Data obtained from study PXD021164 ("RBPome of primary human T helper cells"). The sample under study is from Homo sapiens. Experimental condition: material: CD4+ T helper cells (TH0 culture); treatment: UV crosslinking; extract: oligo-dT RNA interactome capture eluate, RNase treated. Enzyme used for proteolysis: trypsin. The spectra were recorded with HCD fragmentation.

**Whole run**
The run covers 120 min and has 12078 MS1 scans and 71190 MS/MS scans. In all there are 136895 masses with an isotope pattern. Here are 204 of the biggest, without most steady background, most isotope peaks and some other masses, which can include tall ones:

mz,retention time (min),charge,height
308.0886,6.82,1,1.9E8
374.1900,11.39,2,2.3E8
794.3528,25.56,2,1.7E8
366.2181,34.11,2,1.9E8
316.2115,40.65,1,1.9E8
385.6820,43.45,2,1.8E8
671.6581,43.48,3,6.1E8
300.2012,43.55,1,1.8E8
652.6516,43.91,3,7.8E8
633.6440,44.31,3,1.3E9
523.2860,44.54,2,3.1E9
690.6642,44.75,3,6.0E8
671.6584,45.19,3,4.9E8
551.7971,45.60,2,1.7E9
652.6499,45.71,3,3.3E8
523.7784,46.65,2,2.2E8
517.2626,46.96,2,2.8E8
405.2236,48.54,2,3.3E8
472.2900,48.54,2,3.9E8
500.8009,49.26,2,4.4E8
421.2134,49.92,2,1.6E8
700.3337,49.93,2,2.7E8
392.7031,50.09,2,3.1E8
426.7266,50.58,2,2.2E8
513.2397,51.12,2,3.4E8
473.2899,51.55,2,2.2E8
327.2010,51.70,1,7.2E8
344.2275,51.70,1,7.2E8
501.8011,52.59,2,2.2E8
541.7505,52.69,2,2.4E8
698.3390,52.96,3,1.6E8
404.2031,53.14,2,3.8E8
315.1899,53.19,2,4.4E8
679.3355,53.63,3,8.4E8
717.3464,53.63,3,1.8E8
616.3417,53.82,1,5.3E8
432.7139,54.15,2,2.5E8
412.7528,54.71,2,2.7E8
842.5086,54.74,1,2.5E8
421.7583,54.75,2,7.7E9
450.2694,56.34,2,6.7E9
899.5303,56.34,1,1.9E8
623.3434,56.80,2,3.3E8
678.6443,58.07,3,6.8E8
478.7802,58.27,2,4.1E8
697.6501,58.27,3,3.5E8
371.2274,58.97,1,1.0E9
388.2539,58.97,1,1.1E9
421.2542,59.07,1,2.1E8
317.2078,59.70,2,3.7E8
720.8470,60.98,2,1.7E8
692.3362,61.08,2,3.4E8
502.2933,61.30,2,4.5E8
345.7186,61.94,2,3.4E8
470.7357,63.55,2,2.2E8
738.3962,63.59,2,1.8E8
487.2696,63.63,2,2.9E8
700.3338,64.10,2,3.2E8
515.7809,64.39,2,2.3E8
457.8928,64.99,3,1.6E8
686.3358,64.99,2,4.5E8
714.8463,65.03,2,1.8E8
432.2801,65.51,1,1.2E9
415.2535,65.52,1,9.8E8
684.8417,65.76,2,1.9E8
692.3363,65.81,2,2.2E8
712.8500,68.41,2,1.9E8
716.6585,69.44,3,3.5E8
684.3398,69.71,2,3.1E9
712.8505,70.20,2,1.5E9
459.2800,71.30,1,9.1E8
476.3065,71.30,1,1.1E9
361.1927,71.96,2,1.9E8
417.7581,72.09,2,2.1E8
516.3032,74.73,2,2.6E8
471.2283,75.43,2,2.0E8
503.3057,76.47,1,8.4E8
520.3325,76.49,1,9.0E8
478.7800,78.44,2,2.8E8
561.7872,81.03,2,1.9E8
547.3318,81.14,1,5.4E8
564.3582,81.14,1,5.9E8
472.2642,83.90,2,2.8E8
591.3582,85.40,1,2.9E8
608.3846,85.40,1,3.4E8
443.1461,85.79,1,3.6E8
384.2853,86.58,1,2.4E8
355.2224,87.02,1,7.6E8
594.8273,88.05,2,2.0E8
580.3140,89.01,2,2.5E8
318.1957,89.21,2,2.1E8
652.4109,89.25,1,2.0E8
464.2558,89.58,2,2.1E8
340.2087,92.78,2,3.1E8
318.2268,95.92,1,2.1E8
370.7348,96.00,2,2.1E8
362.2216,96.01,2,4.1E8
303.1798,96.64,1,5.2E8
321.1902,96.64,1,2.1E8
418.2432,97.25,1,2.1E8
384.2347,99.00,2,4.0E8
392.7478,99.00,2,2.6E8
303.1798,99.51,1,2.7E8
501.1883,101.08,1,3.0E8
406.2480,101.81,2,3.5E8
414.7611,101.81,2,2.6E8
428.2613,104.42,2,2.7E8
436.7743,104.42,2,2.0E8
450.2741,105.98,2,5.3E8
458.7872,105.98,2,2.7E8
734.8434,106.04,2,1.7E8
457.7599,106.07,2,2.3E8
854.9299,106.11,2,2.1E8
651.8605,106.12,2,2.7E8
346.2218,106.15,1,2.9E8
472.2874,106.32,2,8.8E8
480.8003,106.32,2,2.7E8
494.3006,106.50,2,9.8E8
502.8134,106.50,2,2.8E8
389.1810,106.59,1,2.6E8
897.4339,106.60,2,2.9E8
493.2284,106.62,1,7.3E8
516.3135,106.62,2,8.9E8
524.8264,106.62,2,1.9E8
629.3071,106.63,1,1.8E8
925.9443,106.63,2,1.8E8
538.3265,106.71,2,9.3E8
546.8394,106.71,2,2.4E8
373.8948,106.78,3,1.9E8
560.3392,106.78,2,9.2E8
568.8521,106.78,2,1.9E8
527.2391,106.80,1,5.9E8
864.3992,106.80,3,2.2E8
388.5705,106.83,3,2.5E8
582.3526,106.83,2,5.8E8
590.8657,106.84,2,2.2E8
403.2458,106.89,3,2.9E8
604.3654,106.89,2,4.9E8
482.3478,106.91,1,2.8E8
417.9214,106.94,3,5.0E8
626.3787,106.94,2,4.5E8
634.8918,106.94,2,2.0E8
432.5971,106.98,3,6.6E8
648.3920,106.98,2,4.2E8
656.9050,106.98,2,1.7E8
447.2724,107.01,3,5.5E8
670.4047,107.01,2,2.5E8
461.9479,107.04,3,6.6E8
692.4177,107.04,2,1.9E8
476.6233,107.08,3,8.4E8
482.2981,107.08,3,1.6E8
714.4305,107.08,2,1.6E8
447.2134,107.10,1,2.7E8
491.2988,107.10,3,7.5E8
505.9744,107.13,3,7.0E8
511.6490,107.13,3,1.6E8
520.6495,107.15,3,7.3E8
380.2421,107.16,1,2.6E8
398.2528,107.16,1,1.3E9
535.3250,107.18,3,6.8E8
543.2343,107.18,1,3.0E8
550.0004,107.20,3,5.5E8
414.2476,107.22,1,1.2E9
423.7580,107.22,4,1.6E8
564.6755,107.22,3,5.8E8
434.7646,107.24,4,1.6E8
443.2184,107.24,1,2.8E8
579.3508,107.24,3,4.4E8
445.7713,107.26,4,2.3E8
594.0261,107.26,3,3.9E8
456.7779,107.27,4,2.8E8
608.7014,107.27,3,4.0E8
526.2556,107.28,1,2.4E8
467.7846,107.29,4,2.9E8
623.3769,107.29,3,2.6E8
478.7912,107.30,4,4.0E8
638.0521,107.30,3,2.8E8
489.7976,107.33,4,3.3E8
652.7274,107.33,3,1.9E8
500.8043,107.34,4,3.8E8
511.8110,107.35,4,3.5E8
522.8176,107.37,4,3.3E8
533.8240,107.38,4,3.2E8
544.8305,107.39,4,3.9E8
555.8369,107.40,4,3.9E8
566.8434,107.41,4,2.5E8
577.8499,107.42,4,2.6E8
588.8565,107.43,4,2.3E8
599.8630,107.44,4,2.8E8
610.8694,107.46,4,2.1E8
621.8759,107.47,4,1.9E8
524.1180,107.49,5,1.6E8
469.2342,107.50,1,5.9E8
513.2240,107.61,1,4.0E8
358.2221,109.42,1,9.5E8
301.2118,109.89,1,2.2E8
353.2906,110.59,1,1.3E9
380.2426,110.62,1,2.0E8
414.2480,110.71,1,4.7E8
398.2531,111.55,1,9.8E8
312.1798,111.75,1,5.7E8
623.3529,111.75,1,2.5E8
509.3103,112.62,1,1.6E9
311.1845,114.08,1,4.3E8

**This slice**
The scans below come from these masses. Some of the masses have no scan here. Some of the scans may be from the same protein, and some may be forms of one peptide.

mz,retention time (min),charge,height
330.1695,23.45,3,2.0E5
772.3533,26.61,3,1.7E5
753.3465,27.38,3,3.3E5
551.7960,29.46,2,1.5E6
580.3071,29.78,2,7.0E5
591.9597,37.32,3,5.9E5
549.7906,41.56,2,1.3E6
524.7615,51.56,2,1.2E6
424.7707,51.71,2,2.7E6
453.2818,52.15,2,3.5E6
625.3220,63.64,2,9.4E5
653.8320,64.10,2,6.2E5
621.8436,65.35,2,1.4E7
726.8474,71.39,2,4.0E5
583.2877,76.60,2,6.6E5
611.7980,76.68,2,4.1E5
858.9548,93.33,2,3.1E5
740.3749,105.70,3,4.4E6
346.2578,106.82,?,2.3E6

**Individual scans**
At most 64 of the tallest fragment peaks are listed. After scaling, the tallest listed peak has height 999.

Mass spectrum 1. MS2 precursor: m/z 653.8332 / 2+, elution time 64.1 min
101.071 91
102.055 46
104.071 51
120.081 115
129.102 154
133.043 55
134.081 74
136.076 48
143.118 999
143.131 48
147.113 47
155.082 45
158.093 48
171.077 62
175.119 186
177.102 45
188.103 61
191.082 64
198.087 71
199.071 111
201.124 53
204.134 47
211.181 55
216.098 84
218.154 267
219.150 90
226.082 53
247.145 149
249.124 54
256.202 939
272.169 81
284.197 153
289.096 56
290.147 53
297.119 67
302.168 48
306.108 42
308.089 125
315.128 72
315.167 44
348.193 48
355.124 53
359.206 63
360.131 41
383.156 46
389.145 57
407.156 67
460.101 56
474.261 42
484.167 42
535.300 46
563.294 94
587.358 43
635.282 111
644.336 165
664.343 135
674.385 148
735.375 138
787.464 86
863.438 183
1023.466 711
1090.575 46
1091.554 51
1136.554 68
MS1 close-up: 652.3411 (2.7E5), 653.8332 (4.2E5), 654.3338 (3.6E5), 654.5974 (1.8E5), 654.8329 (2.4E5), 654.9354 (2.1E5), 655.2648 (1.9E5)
Peak assignments: imm(Q) = 101.071, imm(F) = 120.081, imm(C(cam)) = 133.043, a(1) = 143.118, y(1)-NH3 = 158.093, y(1) = 175.119, a(2) = 256.202, y(2) = 272.169, b(2) = 284.197, int(C(cam)Q) = 289.096, y(3) = 359.206, int(C(cam)QA) = 360.131, y(5) = 563.294, y(6) = 664.343, y(7) = 735.375, y(8) = 863.438, y(9) = 1023.466, y(10) = 1136.554
Best hit: (cam)-LIC(cam)QATGFSPR (confidence 0.80)

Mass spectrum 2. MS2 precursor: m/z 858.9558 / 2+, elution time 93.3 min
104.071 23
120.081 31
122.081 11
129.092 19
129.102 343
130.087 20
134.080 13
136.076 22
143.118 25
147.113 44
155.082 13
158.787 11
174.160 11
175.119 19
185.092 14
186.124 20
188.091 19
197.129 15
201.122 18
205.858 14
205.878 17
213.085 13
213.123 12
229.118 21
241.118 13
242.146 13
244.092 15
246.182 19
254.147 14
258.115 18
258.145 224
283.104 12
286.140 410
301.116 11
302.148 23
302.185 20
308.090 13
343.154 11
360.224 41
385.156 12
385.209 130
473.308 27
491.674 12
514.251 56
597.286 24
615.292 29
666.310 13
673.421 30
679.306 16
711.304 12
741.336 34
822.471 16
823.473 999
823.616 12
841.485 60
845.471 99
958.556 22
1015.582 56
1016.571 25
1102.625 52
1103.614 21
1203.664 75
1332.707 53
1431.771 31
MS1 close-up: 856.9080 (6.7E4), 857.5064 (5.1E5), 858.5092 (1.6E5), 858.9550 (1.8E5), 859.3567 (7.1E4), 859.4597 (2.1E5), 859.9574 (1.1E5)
Peak assignments: a(1) = 129.102, y(1)-NH3 = 130.087, y(1) = 147.113, int(SL) = 201.122, int(EV) = 229.118, y(2) = 246.182, a(2) = 258.145, b(2) = 286.140, y(3) = 360.224, b(3) = 385.209, y(4) = 473.308, b(4) = 514.251, b(5)-H2O = 597.286, b(5) = 615.292, y(6) = 673.421, b(7)-H2O = 741.336, y(8) = 845.471, y(9) = 958.556, y(10) = 1015.582, y(12) = 1203.664, y(13) = 1332.707, y(14) = 1431.771
Best hit: (cam)-VEVETSGIGDSLLNVK (confidence 0.55) / VE(cam)VETSGIGDSLLNVK (confidence 0.15)
Localization is not certain.

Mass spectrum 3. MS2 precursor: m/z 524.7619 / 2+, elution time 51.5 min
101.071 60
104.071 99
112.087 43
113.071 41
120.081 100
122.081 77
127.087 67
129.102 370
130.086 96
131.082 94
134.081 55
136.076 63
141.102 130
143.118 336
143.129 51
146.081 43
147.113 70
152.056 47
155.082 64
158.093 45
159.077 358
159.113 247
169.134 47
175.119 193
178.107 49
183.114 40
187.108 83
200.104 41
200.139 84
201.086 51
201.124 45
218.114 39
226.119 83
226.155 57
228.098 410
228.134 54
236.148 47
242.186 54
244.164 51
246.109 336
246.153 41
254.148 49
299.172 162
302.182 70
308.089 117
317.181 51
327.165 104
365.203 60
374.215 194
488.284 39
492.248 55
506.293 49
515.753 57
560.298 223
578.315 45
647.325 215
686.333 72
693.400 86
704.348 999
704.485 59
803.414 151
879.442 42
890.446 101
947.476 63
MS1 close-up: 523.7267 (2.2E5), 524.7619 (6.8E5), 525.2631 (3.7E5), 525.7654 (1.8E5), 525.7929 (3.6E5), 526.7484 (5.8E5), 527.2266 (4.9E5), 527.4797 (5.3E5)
Peak assignments: imm(R-NH3) = 112.087, a(2) = 131.082, y(1)-NH3 = 158.093, b(2) = 159.077, int(SV-CO) = 159.113, y(1) = 175.119, int(SV) = 187.108, int(GAA) = 200.104, a(3) = 218.114, b(3)-H2O = 228.098, b(3) = 246.109, y(2) = 246.153, b(4)-H2O = 327.165, y(4) = 374.215, precursor-H2O^2 = 515.753, y(5) = 560.298, y(6) = 647.325, y(7)-H2O = 686.333, y(7) = 704.348, y(8) = 803.414, y(9) = 890.446, y(10) = 947.476
Best hit: TGSVGSWGAAR (confidence 0.99)

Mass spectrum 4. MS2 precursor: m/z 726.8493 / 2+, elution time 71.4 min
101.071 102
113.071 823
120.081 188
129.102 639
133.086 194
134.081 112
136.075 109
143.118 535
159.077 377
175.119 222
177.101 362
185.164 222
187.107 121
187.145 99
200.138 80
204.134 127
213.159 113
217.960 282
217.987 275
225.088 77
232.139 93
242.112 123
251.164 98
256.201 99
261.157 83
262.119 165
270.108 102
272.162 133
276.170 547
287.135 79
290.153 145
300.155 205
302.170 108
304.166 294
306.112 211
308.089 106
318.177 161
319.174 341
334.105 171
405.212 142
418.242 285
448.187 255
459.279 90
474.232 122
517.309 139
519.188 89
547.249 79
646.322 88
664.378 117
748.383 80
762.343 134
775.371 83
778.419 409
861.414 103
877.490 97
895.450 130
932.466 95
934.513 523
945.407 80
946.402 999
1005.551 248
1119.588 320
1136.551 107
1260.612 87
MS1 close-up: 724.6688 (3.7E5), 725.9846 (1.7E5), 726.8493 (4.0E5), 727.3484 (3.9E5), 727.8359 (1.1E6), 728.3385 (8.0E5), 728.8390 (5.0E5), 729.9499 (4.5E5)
Peak assignments: imm(F) = 120.081, y(1) = 175.119, y(2) = 232.139, b(2)-CH4SO = 270.108, a(2) = 306.112, y(3) = 319.174, b(2) = 334.105, y(4) = 418.242, y(5) = 517.309, b(4) = 519.188, y(6) = 664.378, y(7) = 778.419, y(8) = 877.490, y(9) = 934.513, y(10) = 1005.551, y(11) = 1119.588
Best hit: M(ox)E(cam)NAGVNFVVSGR (confidence 0.60) / (cam)-M(ox)ENAGVNFVVSGR (confidence 0.30)
Localization is not certain.

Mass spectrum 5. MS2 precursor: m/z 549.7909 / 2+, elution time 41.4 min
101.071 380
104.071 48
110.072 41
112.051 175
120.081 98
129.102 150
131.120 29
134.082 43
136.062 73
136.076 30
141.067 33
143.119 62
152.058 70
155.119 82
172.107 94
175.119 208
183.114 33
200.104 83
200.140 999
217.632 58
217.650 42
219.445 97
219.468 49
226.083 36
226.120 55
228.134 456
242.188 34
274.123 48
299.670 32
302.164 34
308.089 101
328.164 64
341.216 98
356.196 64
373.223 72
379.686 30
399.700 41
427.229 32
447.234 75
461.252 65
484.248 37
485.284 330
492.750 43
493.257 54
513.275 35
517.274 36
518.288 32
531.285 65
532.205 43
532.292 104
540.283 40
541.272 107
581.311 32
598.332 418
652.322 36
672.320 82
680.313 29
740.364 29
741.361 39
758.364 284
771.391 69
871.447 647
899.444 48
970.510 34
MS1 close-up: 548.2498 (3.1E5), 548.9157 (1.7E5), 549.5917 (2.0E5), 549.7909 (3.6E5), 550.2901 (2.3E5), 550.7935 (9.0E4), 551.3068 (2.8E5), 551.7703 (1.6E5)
Peak assignments: a(1) = 101.071, y(1) = 175.119, a(2) = 200.140, int(PQ) = 226.120, b(2) = 228.134, int(LC(cam)) = 274.123, y(5)^2 = 299.670, b(3) = 341.216, y(3)-NH3 = 356.196, y(3) = 373.223, y(6)^2 = 379.686, y(4)-NH3 = 484.248, precursor-NH3^2 = 541.272, y(5)-NH3 = 581.311, y(5) = 598.332, y(6) = 758.364, y(7) = 871.447, y(8) = 970.510
Best hit: (cam)-AVLC(cam)PQPTR (confidence 0.85)

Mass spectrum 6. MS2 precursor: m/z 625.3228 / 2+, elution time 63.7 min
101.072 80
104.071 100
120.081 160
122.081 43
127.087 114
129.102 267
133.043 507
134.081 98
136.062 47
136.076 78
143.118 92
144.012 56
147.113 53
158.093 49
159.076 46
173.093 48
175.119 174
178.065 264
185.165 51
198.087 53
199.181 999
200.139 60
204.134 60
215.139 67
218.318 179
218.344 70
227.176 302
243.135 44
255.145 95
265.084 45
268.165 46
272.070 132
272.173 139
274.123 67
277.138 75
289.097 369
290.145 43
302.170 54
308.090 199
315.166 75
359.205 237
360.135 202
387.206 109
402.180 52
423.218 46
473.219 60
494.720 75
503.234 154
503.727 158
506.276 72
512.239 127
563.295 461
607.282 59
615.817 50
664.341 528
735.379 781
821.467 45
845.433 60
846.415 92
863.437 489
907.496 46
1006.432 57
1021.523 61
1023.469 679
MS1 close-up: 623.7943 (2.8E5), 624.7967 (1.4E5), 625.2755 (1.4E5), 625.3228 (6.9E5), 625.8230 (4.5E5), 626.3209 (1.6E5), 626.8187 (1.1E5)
Peak assignments: imm(Q) = 101.072, imm(F) = 120.081, imm(C(cam)) = 133.043, y(1)-NH3 = 158.093, int(TG) = 159.076, int(AT) = 173.093, y(1) = 175.119, a(2) = 199.181, b(2) = 227.176, y(2)-NH3 = 255.145, y(2) = 272.173, int(IC(cam)) = 274.123, int(C(cam)Q) = 289.097, y(3) = 359.205, int(C(cam)QA) = 360.135, b(3) = 387.206, int(IC(cam)Q) = 402.180, y(8)-H2O^2 = 423.218, int(IC(cam)QA) = 473.219, y(9)-H2O^2 = 503.234, y(9)-NH3^2 = 503.727, y(4) = 506.276, y(9)^2 = 512.239, y(5) = 563.295, y(6) = 664.341, y(7) = 735.379, y(8)-H2O = 845.433, y(8)-NH3 = 846.415, y(8) = 863.437, y(9) = 1023.469
Best hit: LIC(cam)QATGFSPR (confidence 0.99)

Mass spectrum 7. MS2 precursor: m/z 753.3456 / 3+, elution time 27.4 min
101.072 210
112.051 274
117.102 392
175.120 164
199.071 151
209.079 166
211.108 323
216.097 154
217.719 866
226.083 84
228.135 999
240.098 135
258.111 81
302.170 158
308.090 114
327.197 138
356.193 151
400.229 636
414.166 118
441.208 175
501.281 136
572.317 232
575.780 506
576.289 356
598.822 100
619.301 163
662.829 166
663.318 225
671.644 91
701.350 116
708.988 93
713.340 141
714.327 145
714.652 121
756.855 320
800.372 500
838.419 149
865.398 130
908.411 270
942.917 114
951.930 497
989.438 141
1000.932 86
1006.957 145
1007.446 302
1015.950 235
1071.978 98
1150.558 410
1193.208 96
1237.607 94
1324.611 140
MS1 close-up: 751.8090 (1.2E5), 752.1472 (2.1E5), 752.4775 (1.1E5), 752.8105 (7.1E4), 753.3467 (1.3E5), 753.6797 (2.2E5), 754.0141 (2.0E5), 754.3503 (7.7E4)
Peak assignments: imm(Q) = 101.072, y(1) = 175.120, b(2)-NH3 = 211.108, int(QS) = 216.097, b(2) = 228.135, b(3) = 356.193, y(4) = 400.229, y(5) = 501.281, y(6) = 572.317, y(11)^2 = 575.780, y(12)^2 = 619.301, y(7) = 701.350, y(14)^2 = 713.340, y(15)^2 = 756.855, y(16)^2 = 800.372, y(8) = 838.419, y(18)^2 = 908.411, y(19)-H2O^2 = 942.917, y(19)^2 = 951.930, b(20)^2 = 1006.957, y(20)-NH3^2 = 1007.446, y(20)^2 = 1015.950, y(11) = 1150.558, y(12) = 1237.607, y(13) = 1324.611
Best hit: VQQSSESSTSSPSQHEATPGAR (confidence 0.99)

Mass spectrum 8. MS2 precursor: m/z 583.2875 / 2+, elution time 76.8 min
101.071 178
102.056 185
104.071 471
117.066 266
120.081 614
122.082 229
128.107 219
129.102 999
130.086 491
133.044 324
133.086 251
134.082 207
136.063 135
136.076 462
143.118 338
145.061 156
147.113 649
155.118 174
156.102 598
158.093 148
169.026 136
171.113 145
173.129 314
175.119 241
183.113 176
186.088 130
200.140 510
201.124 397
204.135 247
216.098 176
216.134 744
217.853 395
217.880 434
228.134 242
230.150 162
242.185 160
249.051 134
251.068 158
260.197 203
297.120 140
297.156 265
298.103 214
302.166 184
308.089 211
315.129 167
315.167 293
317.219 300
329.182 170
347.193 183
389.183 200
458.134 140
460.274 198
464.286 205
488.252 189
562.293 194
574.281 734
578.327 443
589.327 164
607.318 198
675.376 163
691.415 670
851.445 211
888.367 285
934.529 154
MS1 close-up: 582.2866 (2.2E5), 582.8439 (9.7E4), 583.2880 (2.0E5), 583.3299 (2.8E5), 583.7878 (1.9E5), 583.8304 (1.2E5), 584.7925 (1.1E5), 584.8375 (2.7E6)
Peak assignments: a(1) = 101.071, imm(E) = 102.056, imm(F) = 120.081, y(1)-H2O = 129.102, y(1)-NH3 = 130.086, imm(C(cam)) = 133.044, y(1) = 147.113, a(2) = 158.093, b(2) = 186.088, y(2)-H2O = 242.185, y(2) = 260.197, b(3)-H2O = 297.120, b(3)-NH3 = 298.103, b(3) = 315.129, y(3) = 317.219, b(4)-NH3 = 458.134, y(4) = 464.286, precursor-H2O^2 = 574.281, y(5) = 578.327, y(6) = 691.415, y(7) = 851.445, b(8)-H2O = 888.367
Best hit: QGEC(cam)LNFGIK (confidence 0.99)

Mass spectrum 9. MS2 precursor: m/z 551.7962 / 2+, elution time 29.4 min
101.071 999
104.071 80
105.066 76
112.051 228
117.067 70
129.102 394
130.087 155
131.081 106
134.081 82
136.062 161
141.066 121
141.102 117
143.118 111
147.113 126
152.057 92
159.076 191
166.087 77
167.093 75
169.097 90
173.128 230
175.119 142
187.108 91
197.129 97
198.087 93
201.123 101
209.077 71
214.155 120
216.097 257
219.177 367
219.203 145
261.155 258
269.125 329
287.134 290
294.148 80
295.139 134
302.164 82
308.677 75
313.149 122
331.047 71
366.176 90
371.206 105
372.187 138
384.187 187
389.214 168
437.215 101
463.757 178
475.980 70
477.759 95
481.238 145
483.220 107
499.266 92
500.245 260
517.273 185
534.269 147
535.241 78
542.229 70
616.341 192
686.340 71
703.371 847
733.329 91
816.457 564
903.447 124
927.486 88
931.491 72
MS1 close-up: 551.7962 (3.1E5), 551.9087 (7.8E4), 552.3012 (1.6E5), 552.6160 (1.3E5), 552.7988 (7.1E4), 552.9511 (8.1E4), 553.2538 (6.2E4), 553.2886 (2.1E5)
Peak assignments: imm(Q) = 101.071, y(1)-H2O = 129.102, y(1)-NH3 = 130.087, a(2) = 131.081, b(2)-H2O = 141.066, y(1) = 147.113, b(2) = 159.076, int(SV-H2O) = 169.097, int(LS-CO) = 173.128, int(SV) = 187.108, int(SQ-H2O) = 198.087, int(LS) = 201.123, int(SQ) = 216.097, y(2) = 261.155, b(3)-H2O = 269.125, b(3) = 287.134, y(5)^2 = 308.677, y(3)-H2O = 371.206, y(3)-NH3 = 372.187, y(3) = 389.214, y(8)-H2O^2 = 463.757, y(4)-H2O = 499.266, y(4)-NH3 = 500.245, y(4) = 517.273, y(5) = 616.341, y(6)-NH3 = 686.340, y(6) = 703.371, y(7) = 816.457, y(8)-NH3 = 927.486
Best hit: ASQLSVQQNK (confidence 0.99)

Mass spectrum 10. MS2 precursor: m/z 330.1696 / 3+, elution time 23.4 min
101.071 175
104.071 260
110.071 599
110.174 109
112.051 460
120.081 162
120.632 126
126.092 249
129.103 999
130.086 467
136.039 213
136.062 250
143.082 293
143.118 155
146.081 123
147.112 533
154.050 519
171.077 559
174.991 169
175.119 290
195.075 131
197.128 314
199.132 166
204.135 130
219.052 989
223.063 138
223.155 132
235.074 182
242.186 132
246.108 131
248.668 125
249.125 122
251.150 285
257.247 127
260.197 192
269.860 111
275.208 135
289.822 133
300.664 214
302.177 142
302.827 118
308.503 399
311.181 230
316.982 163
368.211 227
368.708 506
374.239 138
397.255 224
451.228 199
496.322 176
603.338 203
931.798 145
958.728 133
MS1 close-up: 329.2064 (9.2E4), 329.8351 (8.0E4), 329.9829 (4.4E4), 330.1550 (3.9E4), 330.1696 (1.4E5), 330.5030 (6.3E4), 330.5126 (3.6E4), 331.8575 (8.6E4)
Peak assignments: imm(Q) = 101.071, imm(H) = 110.071, y(1)-H2O = 129.103, y(1)-NH3 = 130.086, y(1) = 147.112, b(2)-CH4SO = 171.077, y(3)^2 = 199.132, b(2) = 235.074, y(2)-H2O = 242.186, y(4)^2 = 248.668, y(2) = 260.197, precursor-CH4SO^3 = 308.503, y(6)-H2O^2 = 368.211, y(6)-NH3^2 = 368.708, y(3) = 397.255, y(4) = 496.322
Best hit: SM(ox)QEVHIK via the M+1 peak (confidence 0.99)

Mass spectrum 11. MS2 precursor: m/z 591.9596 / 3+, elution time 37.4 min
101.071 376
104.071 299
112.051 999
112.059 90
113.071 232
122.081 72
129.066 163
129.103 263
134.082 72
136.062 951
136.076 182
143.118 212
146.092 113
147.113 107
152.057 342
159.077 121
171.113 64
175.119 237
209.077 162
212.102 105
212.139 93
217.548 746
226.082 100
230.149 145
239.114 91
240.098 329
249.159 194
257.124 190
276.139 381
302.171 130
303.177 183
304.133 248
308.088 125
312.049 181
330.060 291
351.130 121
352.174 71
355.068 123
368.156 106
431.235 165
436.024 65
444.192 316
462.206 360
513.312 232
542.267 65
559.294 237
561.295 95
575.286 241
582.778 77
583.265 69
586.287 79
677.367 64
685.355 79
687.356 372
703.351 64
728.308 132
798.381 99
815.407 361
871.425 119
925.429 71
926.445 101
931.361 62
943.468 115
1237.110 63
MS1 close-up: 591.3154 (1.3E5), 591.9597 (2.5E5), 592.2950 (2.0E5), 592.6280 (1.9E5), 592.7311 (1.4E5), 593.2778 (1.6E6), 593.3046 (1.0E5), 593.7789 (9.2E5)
Peak assignments: imm(Q) = 101.071, y(1) = 175.119, a(2) = 276.139, y(2) = 303.177, b(2) = 304.133, y(3) = 431.235, b(4)-H2O = 444.192, b(4) = 462.206, y(4)-NH3 = 542.267, y(4) = 559.294, b(5) = 575.286, precursor-NH3^3 = 586.287, y(5) = 687.356, b(6) = 703.351, y(6)-NH3 = 798.381, y(6) = 815.407, y(7)-NH3 = 926.445, y(7) = 943.468
Best hit: (cam)-M(ox)VSALQQQQQQQQR (confidence 0.70)

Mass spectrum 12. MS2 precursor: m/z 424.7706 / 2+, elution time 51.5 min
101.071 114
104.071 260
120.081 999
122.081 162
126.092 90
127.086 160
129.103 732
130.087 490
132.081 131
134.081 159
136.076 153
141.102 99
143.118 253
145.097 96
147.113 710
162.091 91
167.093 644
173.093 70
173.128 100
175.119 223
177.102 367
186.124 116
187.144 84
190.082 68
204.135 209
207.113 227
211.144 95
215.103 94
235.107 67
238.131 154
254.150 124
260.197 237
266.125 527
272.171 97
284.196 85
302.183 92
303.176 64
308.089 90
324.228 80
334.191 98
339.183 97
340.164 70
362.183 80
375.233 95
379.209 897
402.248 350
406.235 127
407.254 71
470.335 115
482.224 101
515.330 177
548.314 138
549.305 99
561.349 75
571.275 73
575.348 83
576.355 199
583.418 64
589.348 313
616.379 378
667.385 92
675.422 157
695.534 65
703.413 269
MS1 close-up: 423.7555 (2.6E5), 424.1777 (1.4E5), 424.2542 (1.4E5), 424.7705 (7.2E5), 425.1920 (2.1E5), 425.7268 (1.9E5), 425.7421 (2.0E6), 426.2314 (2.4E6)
Peak assignments: a(1) = 101.071, y(1)-H2O = 129.103, y(1)-NH3 = 130.087, y(1) = 147.113, a(2) = 238.131, y(2) = 260.197, b(2) = 266.125, int(LPL) = 324.228, b(3)-NH3 = 362.183, b(3) = 379.209, y(4) = 470.335, a(5) = 561.349, y(5) = 583.418, b(5) = 589.348
Best hit: QHLPLIK (confidence 0.80)

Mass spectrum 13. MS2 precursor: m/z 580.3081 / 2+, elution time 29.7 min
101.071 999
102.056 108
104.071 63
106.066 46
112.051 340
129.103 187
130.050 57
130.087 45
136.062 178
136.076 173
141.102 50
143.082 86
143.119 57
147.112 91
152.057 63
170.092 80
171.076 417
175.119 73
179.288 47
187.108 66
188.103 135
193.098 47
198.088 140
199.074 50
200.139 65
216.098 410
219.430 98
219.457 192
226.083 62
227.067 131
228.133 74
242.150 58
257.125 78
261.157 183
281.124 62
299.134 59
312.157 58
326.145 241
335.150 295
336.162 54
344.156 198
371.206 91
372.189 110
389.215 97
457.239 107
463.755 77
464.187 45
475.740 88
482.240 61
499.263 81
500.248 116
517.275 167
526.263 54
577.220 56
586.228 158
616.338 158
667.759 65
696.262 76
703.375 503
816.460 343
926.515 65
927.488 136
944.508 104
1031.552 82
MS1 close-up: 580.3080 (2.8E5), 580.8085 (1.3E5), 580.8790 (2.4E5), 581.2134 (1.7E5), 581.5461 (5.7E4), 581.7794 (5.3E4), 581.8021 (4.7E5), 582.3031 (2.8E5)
Relative to scan 9, the neutral mass is about 57.02 Da heavier. Recurring here: scan 9's y(1), y(2), y(3), y(4), y(5), y(6) and y(7). Shifted by that mass: that scan's b(2) to 216.098, b(3) to 344.156.
Peak assignments: a(1) = 101.071, y(1)-H2O = 129.103, y(1)-NH3 = 130.087, y(1) = 147.112, int(SV) = 187.108, a(2) = 188.103, b(2)-H2O = 198.088, int(VQ-CO) = 200.139, b(2) = 216.098, int(VQ) = 228.133, int(QL) = 242.150, int(QQ) = 257.125, y(2) = 261.157, b(3)-H2O = 326.145, b(3) = 344.156, y(3)-H2O = 371.206, y(3)-NH3 = 372.189, y(3) = 389.215, b(4) = 457.239, y(8)-H2O^2 = 463.755, y(4)-H2O = 499.263, y(4)-NH3 = 500.248, y(4) = 517.275, b(5)-H2O = 526.263, y(5) = 616.338, y(6) = 703.375, y(7) = 816.460, y(8)-H2O = 926.515, y(8)-NH3 = 927.488, y(8) = 944.508, y(9) = 1031.552
Best hit: (cam)-ASQLSVQQNK (confidence 0.90)

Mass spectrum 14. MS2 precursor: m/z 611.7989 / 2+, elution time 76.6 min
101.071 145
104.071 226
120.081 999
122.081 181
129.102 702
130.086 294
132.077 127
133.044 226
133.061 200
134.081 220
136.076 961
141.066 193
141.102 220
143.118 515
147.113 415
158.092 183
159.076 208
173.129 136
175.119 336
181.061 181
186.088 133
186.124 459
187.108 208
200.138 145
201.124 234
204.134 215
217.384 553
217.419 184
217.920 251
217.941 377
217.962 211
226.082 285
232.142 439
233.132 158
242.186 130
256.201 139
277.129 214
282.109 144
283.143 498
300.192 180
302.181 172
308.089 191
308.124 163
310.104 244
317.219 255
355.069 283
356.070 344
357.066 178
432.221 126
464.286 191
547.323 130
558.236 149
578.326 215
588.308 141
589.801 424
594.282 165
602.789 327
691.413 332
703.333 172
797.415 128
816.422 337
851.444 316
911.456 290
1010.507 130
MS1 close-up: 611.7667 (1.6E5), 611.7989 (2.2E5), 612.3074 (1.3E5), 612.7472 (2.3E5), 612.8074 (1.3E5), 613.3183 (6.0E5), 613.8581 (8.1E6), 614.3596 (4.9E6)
Relative to scan 8, the neutral mass is about 57.02 Da heavier. Shared peaks include that scan's y(1), y(3), y(4), y(5), y(6) and y(7).
Peak assignments: imm(Q) = 101.071, imm(F) = 120.081, y(1)-H2O = 129.102, y(1)-NH3 = 130.086, imm(C(cam)) = 133.044, y(1) = 147.113, a(1) = 158.092, b(1) = 186.088, b(2)-NH3 = 226.082, y(2)-H2O = 242.186, y(3)-NH3 = 300.192, y(3) = 317.219, int(LNFG) = 432.221, y(4) = 464.286, y(5) = 578.326, precursor-H2O^2 = 602.789, y(6) = 691.413, y(7) = 851.444
Best hit: (cam)-QGEC(cam)LNFGIK (confidence 0.55) / QGE(cam)C(cam)LNFGIK (confidence 0.15)
Localization is not certain.

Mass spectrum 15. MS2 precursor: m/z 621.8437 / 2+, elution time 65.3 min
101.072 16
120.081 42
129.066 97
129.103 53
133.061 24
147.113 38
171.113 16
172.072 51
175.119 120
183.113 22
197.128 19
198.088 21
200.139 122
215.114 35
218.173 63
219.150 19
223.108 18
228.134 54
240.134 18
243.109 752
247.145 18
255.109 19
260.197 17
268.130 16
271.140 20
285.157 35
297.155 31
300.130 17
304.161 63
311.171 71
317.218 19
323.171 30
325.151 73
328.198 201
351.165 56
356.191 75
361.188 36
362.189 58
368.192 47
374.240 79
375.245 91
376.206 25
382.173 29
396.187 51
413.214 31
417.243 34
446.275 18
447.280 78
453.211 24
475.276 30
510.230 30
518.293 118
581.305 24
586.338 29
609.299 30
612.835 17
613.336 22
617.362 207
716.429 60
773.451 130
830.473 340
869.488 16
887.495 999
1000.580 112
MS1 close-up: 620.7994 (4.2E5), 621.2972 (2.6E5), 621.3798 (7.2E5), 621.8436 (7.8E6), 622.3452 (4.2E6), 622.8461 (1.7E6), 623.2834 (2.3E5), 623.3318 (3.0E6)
Peak assignments: a(2) = 101.072, b(2) = 129.066, int(LG) = 171.113, int(GN) = 172.072, y(1) = 175.119, int(NL-CO) = 200.139, a(3) = 215.114, int(NL) = 228.134, b(3) = 243.109, int(GGGV) = 271.140, int(GNL) = 285.157, y(2) = 304.161, a(4) = 328.198, b(4) = 356.191, b(5)-NH3 = 396.187, b(5) = 413.214, y(3) = 417.243, b(6)-NH3 = 453.211, b(7)-NH3 = 510.230, y(4) = 518.293, b(8)-NH3 = 609.299, precursor-H2O^2 = 612.835, precursor-NH3^2 = 613.336, y(5) = 617.362, y(6) = 716.429, y(7) = 773.451, y(8) = 830.473, y(9)-H2O = 869.488, y(9) = 887.495, y(10) = 1000.580
Best hit: AGNLGGGVVTIER (confidence 0.99)

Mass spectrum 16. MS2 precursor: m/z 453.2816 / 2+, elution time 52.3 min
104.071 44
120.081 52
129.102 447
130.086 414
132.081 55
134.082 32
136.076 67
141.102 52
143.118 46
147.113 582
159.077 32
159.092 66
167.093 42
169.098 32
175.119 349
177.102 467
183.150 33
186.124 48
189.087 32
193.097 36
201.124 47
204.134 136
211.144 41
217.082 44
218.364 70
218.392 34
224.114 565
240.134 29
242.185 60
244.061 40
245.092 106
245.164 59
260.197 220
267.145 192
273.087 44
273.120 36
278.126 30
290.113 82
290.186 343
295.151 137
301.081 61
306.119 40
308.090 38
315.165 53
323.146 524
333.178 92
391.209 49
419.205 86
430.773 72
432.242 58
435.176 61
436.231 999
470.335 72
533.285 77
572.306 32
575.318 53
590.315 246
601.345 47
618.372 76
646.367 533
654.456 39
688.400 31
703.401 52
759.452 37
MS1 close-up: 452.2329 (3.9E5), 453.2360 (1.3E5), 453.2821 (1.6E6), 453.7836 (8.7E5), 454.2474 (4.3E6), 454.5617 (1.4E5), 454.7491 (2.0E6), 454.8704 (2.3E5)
Peak assignments: y(1)-H2O = 129.102, y(1)-NH3 = 130.086, y(1) = 147.113, int(LP-CO) = 183.150, int(LP) = 211.144, y(2)-H2O = 242.185, y(2) = 260.197, b(4)^2 = 267.145, a(2) = 295.151, b(2)-NH3 = 306.119, b(2) = 323.146, b(3)-NH3 = 419.205, b(3) = 436.231, y(4) = 470.335, b(4) = 533.285, a(5) = 618.372, b(5) = 646.367, b(6) = 759.452
Best hit: QH(cam)LPLIK (confidence 0.25) / (cam)-QHLPLIK (confidence 0.15)
Localization is not certain.

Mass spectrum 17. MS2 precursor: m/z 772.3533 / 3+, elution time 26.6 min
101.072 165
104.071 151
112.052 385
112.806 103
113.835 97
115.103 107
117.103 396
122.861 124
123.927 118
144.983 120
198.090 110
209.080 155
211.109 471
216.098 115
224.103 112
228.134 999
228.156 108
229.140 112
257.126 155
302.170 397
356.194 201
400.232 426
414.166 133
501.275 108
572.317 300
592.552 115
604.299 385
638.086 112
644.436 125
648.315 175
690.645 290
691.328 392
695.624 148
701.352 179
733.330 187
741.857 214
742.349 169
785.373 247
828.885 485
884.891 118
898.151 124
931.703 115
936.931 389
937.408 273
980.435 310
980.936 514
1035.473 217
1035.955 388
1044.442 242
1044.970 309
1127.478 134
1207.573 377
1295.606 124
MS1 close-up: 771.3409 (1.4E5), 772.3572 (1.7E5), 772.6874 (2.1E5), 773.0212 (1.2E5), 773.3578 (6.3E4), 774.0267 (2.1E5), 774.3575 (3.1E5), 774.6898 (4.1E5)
Relative to scan 7, the neutral mass is about 57.02 Da heavier. The peaks in common include that scan's b(2), b(3), y(4), y(5), y(6) and y(7). Moved by the same mass, divided by the ion's charge: scan 7's b(20)^2 to 1035.473, y(11) to 1207.573, y(11)^2 to 604.299, y(14)^2 to 741.857, y(15)^2 to 785.373.
Peak assignments: imm(Q) = 101.072, int(QS-H2O) = 198.090, b(2)-NH3 = 211.109, int(QS) = 216.098, b(2) = 228.134, int(QQ) = 257.126, b(3) = 356.194, y(4) = 400.232, y(5) = 501.275, y(6) = 572.317, y(11)^2 = 604.299, y(13)^2 = 691.328, y(7) = 701.352, y(14)-NH3^2 = 733.330, y(14)^2 = 741.857, y(15)^2 = 785.373, y(16)^2 = 828.885, y(17)-NH3^2 = 884.891, y(18)^2 = 936.931, y(19)^2 = 980.435, y(19)^2 13C = 980.936, b(20)^2 = 1035.473, y(20)-NH3^2 = 1035.955, y(11) = 1207.573
Best hit: VQQSSESSTSSPSQH(cam)EATPGAR (confidence 0.70)

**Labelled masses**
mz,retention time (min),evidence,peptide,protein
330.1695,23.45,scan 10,SM(ox)QEVHIK via the M+1 peak,ZC3H11A
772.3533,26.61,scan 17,VQQSSESSTSSPSQH(cam)EATPGAR (uncertain),"ZC3H11A (or a close relative), if the peptide is right"
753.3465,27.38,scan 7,VQQSSESSTSSPSQHEATPGAR,ZC3H11A (or a close relative)
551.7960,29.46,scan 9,ASQLSVQQNK,ZC3H11A (or a close relative)
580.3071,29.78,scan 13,(cam)-ASQLSVQQNK,ZC3H11A (or a close relative)
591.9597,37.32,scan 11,(cam)-M(ox)VSALQQQQQQQQR (uncertain),"TNRC6B, if the peptide is right"
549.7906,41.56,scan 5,(cam)-AVLC(cam)PQPTR,RAC2
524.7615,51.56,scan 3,TGSVGSWGAAR,TNRC6B
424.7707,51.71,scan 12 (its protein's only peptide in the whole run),QHLPLIK (uncertain),"FGA, if the peptide is right (rests on one peptide)"
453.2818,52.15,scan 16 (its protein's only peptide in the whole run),QH(cam)LPLIK (only a guess),"FGA, if the peptide is right (rests on one peptide)"
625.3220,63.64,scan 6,LIC(cam)QATGFSPR,IGHM (or a close relative)
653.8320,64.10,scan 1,(cam)-LIC(cam)QATGFSPR (uncertain),"IGHM (or a close relative), if the peptide is right"
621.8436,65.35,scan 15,AGNLGGGVVTIER,RPL22
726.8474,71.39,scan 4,M(ox)E(cam)NAGVNFVVSGR (site uncertain),TNRC6B
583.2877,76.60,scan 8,QGEC(cam)LNFGIK,ZC3H11A
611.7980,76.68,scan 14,(cam)-QGEC(cam)LNFGIK (uncertain),"ZC3H11A, if the peptide is right"
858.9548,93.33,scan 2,(cam)-VEVETSGIGDSLLNVK (uncertain),"ZC3H11A, if the peptide is right"
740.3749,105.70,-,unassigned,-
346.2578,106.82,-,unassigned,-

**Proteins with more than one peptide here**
- Scans 3 and 4: 2 peptides of Trinucleotide repeat-containing gene 6B protein (TNRC6B, Q9UPQ9). These scans cover residues 350-362 and 419-429 of its 1833 residues. Scan 11 may belong here too.
- Scans 7, 8, 9, 10 and 13: 4 peptides of Zinc finger CCCH domain-containing protein 11A (ZC3H11A, O75152). These scans cover residues 115-124, 206-215, 465-472 and 485-506 of its 810 residues. 2 of the peptides could also come from a close relative. Scans 2, 14 and 17 may belong here too.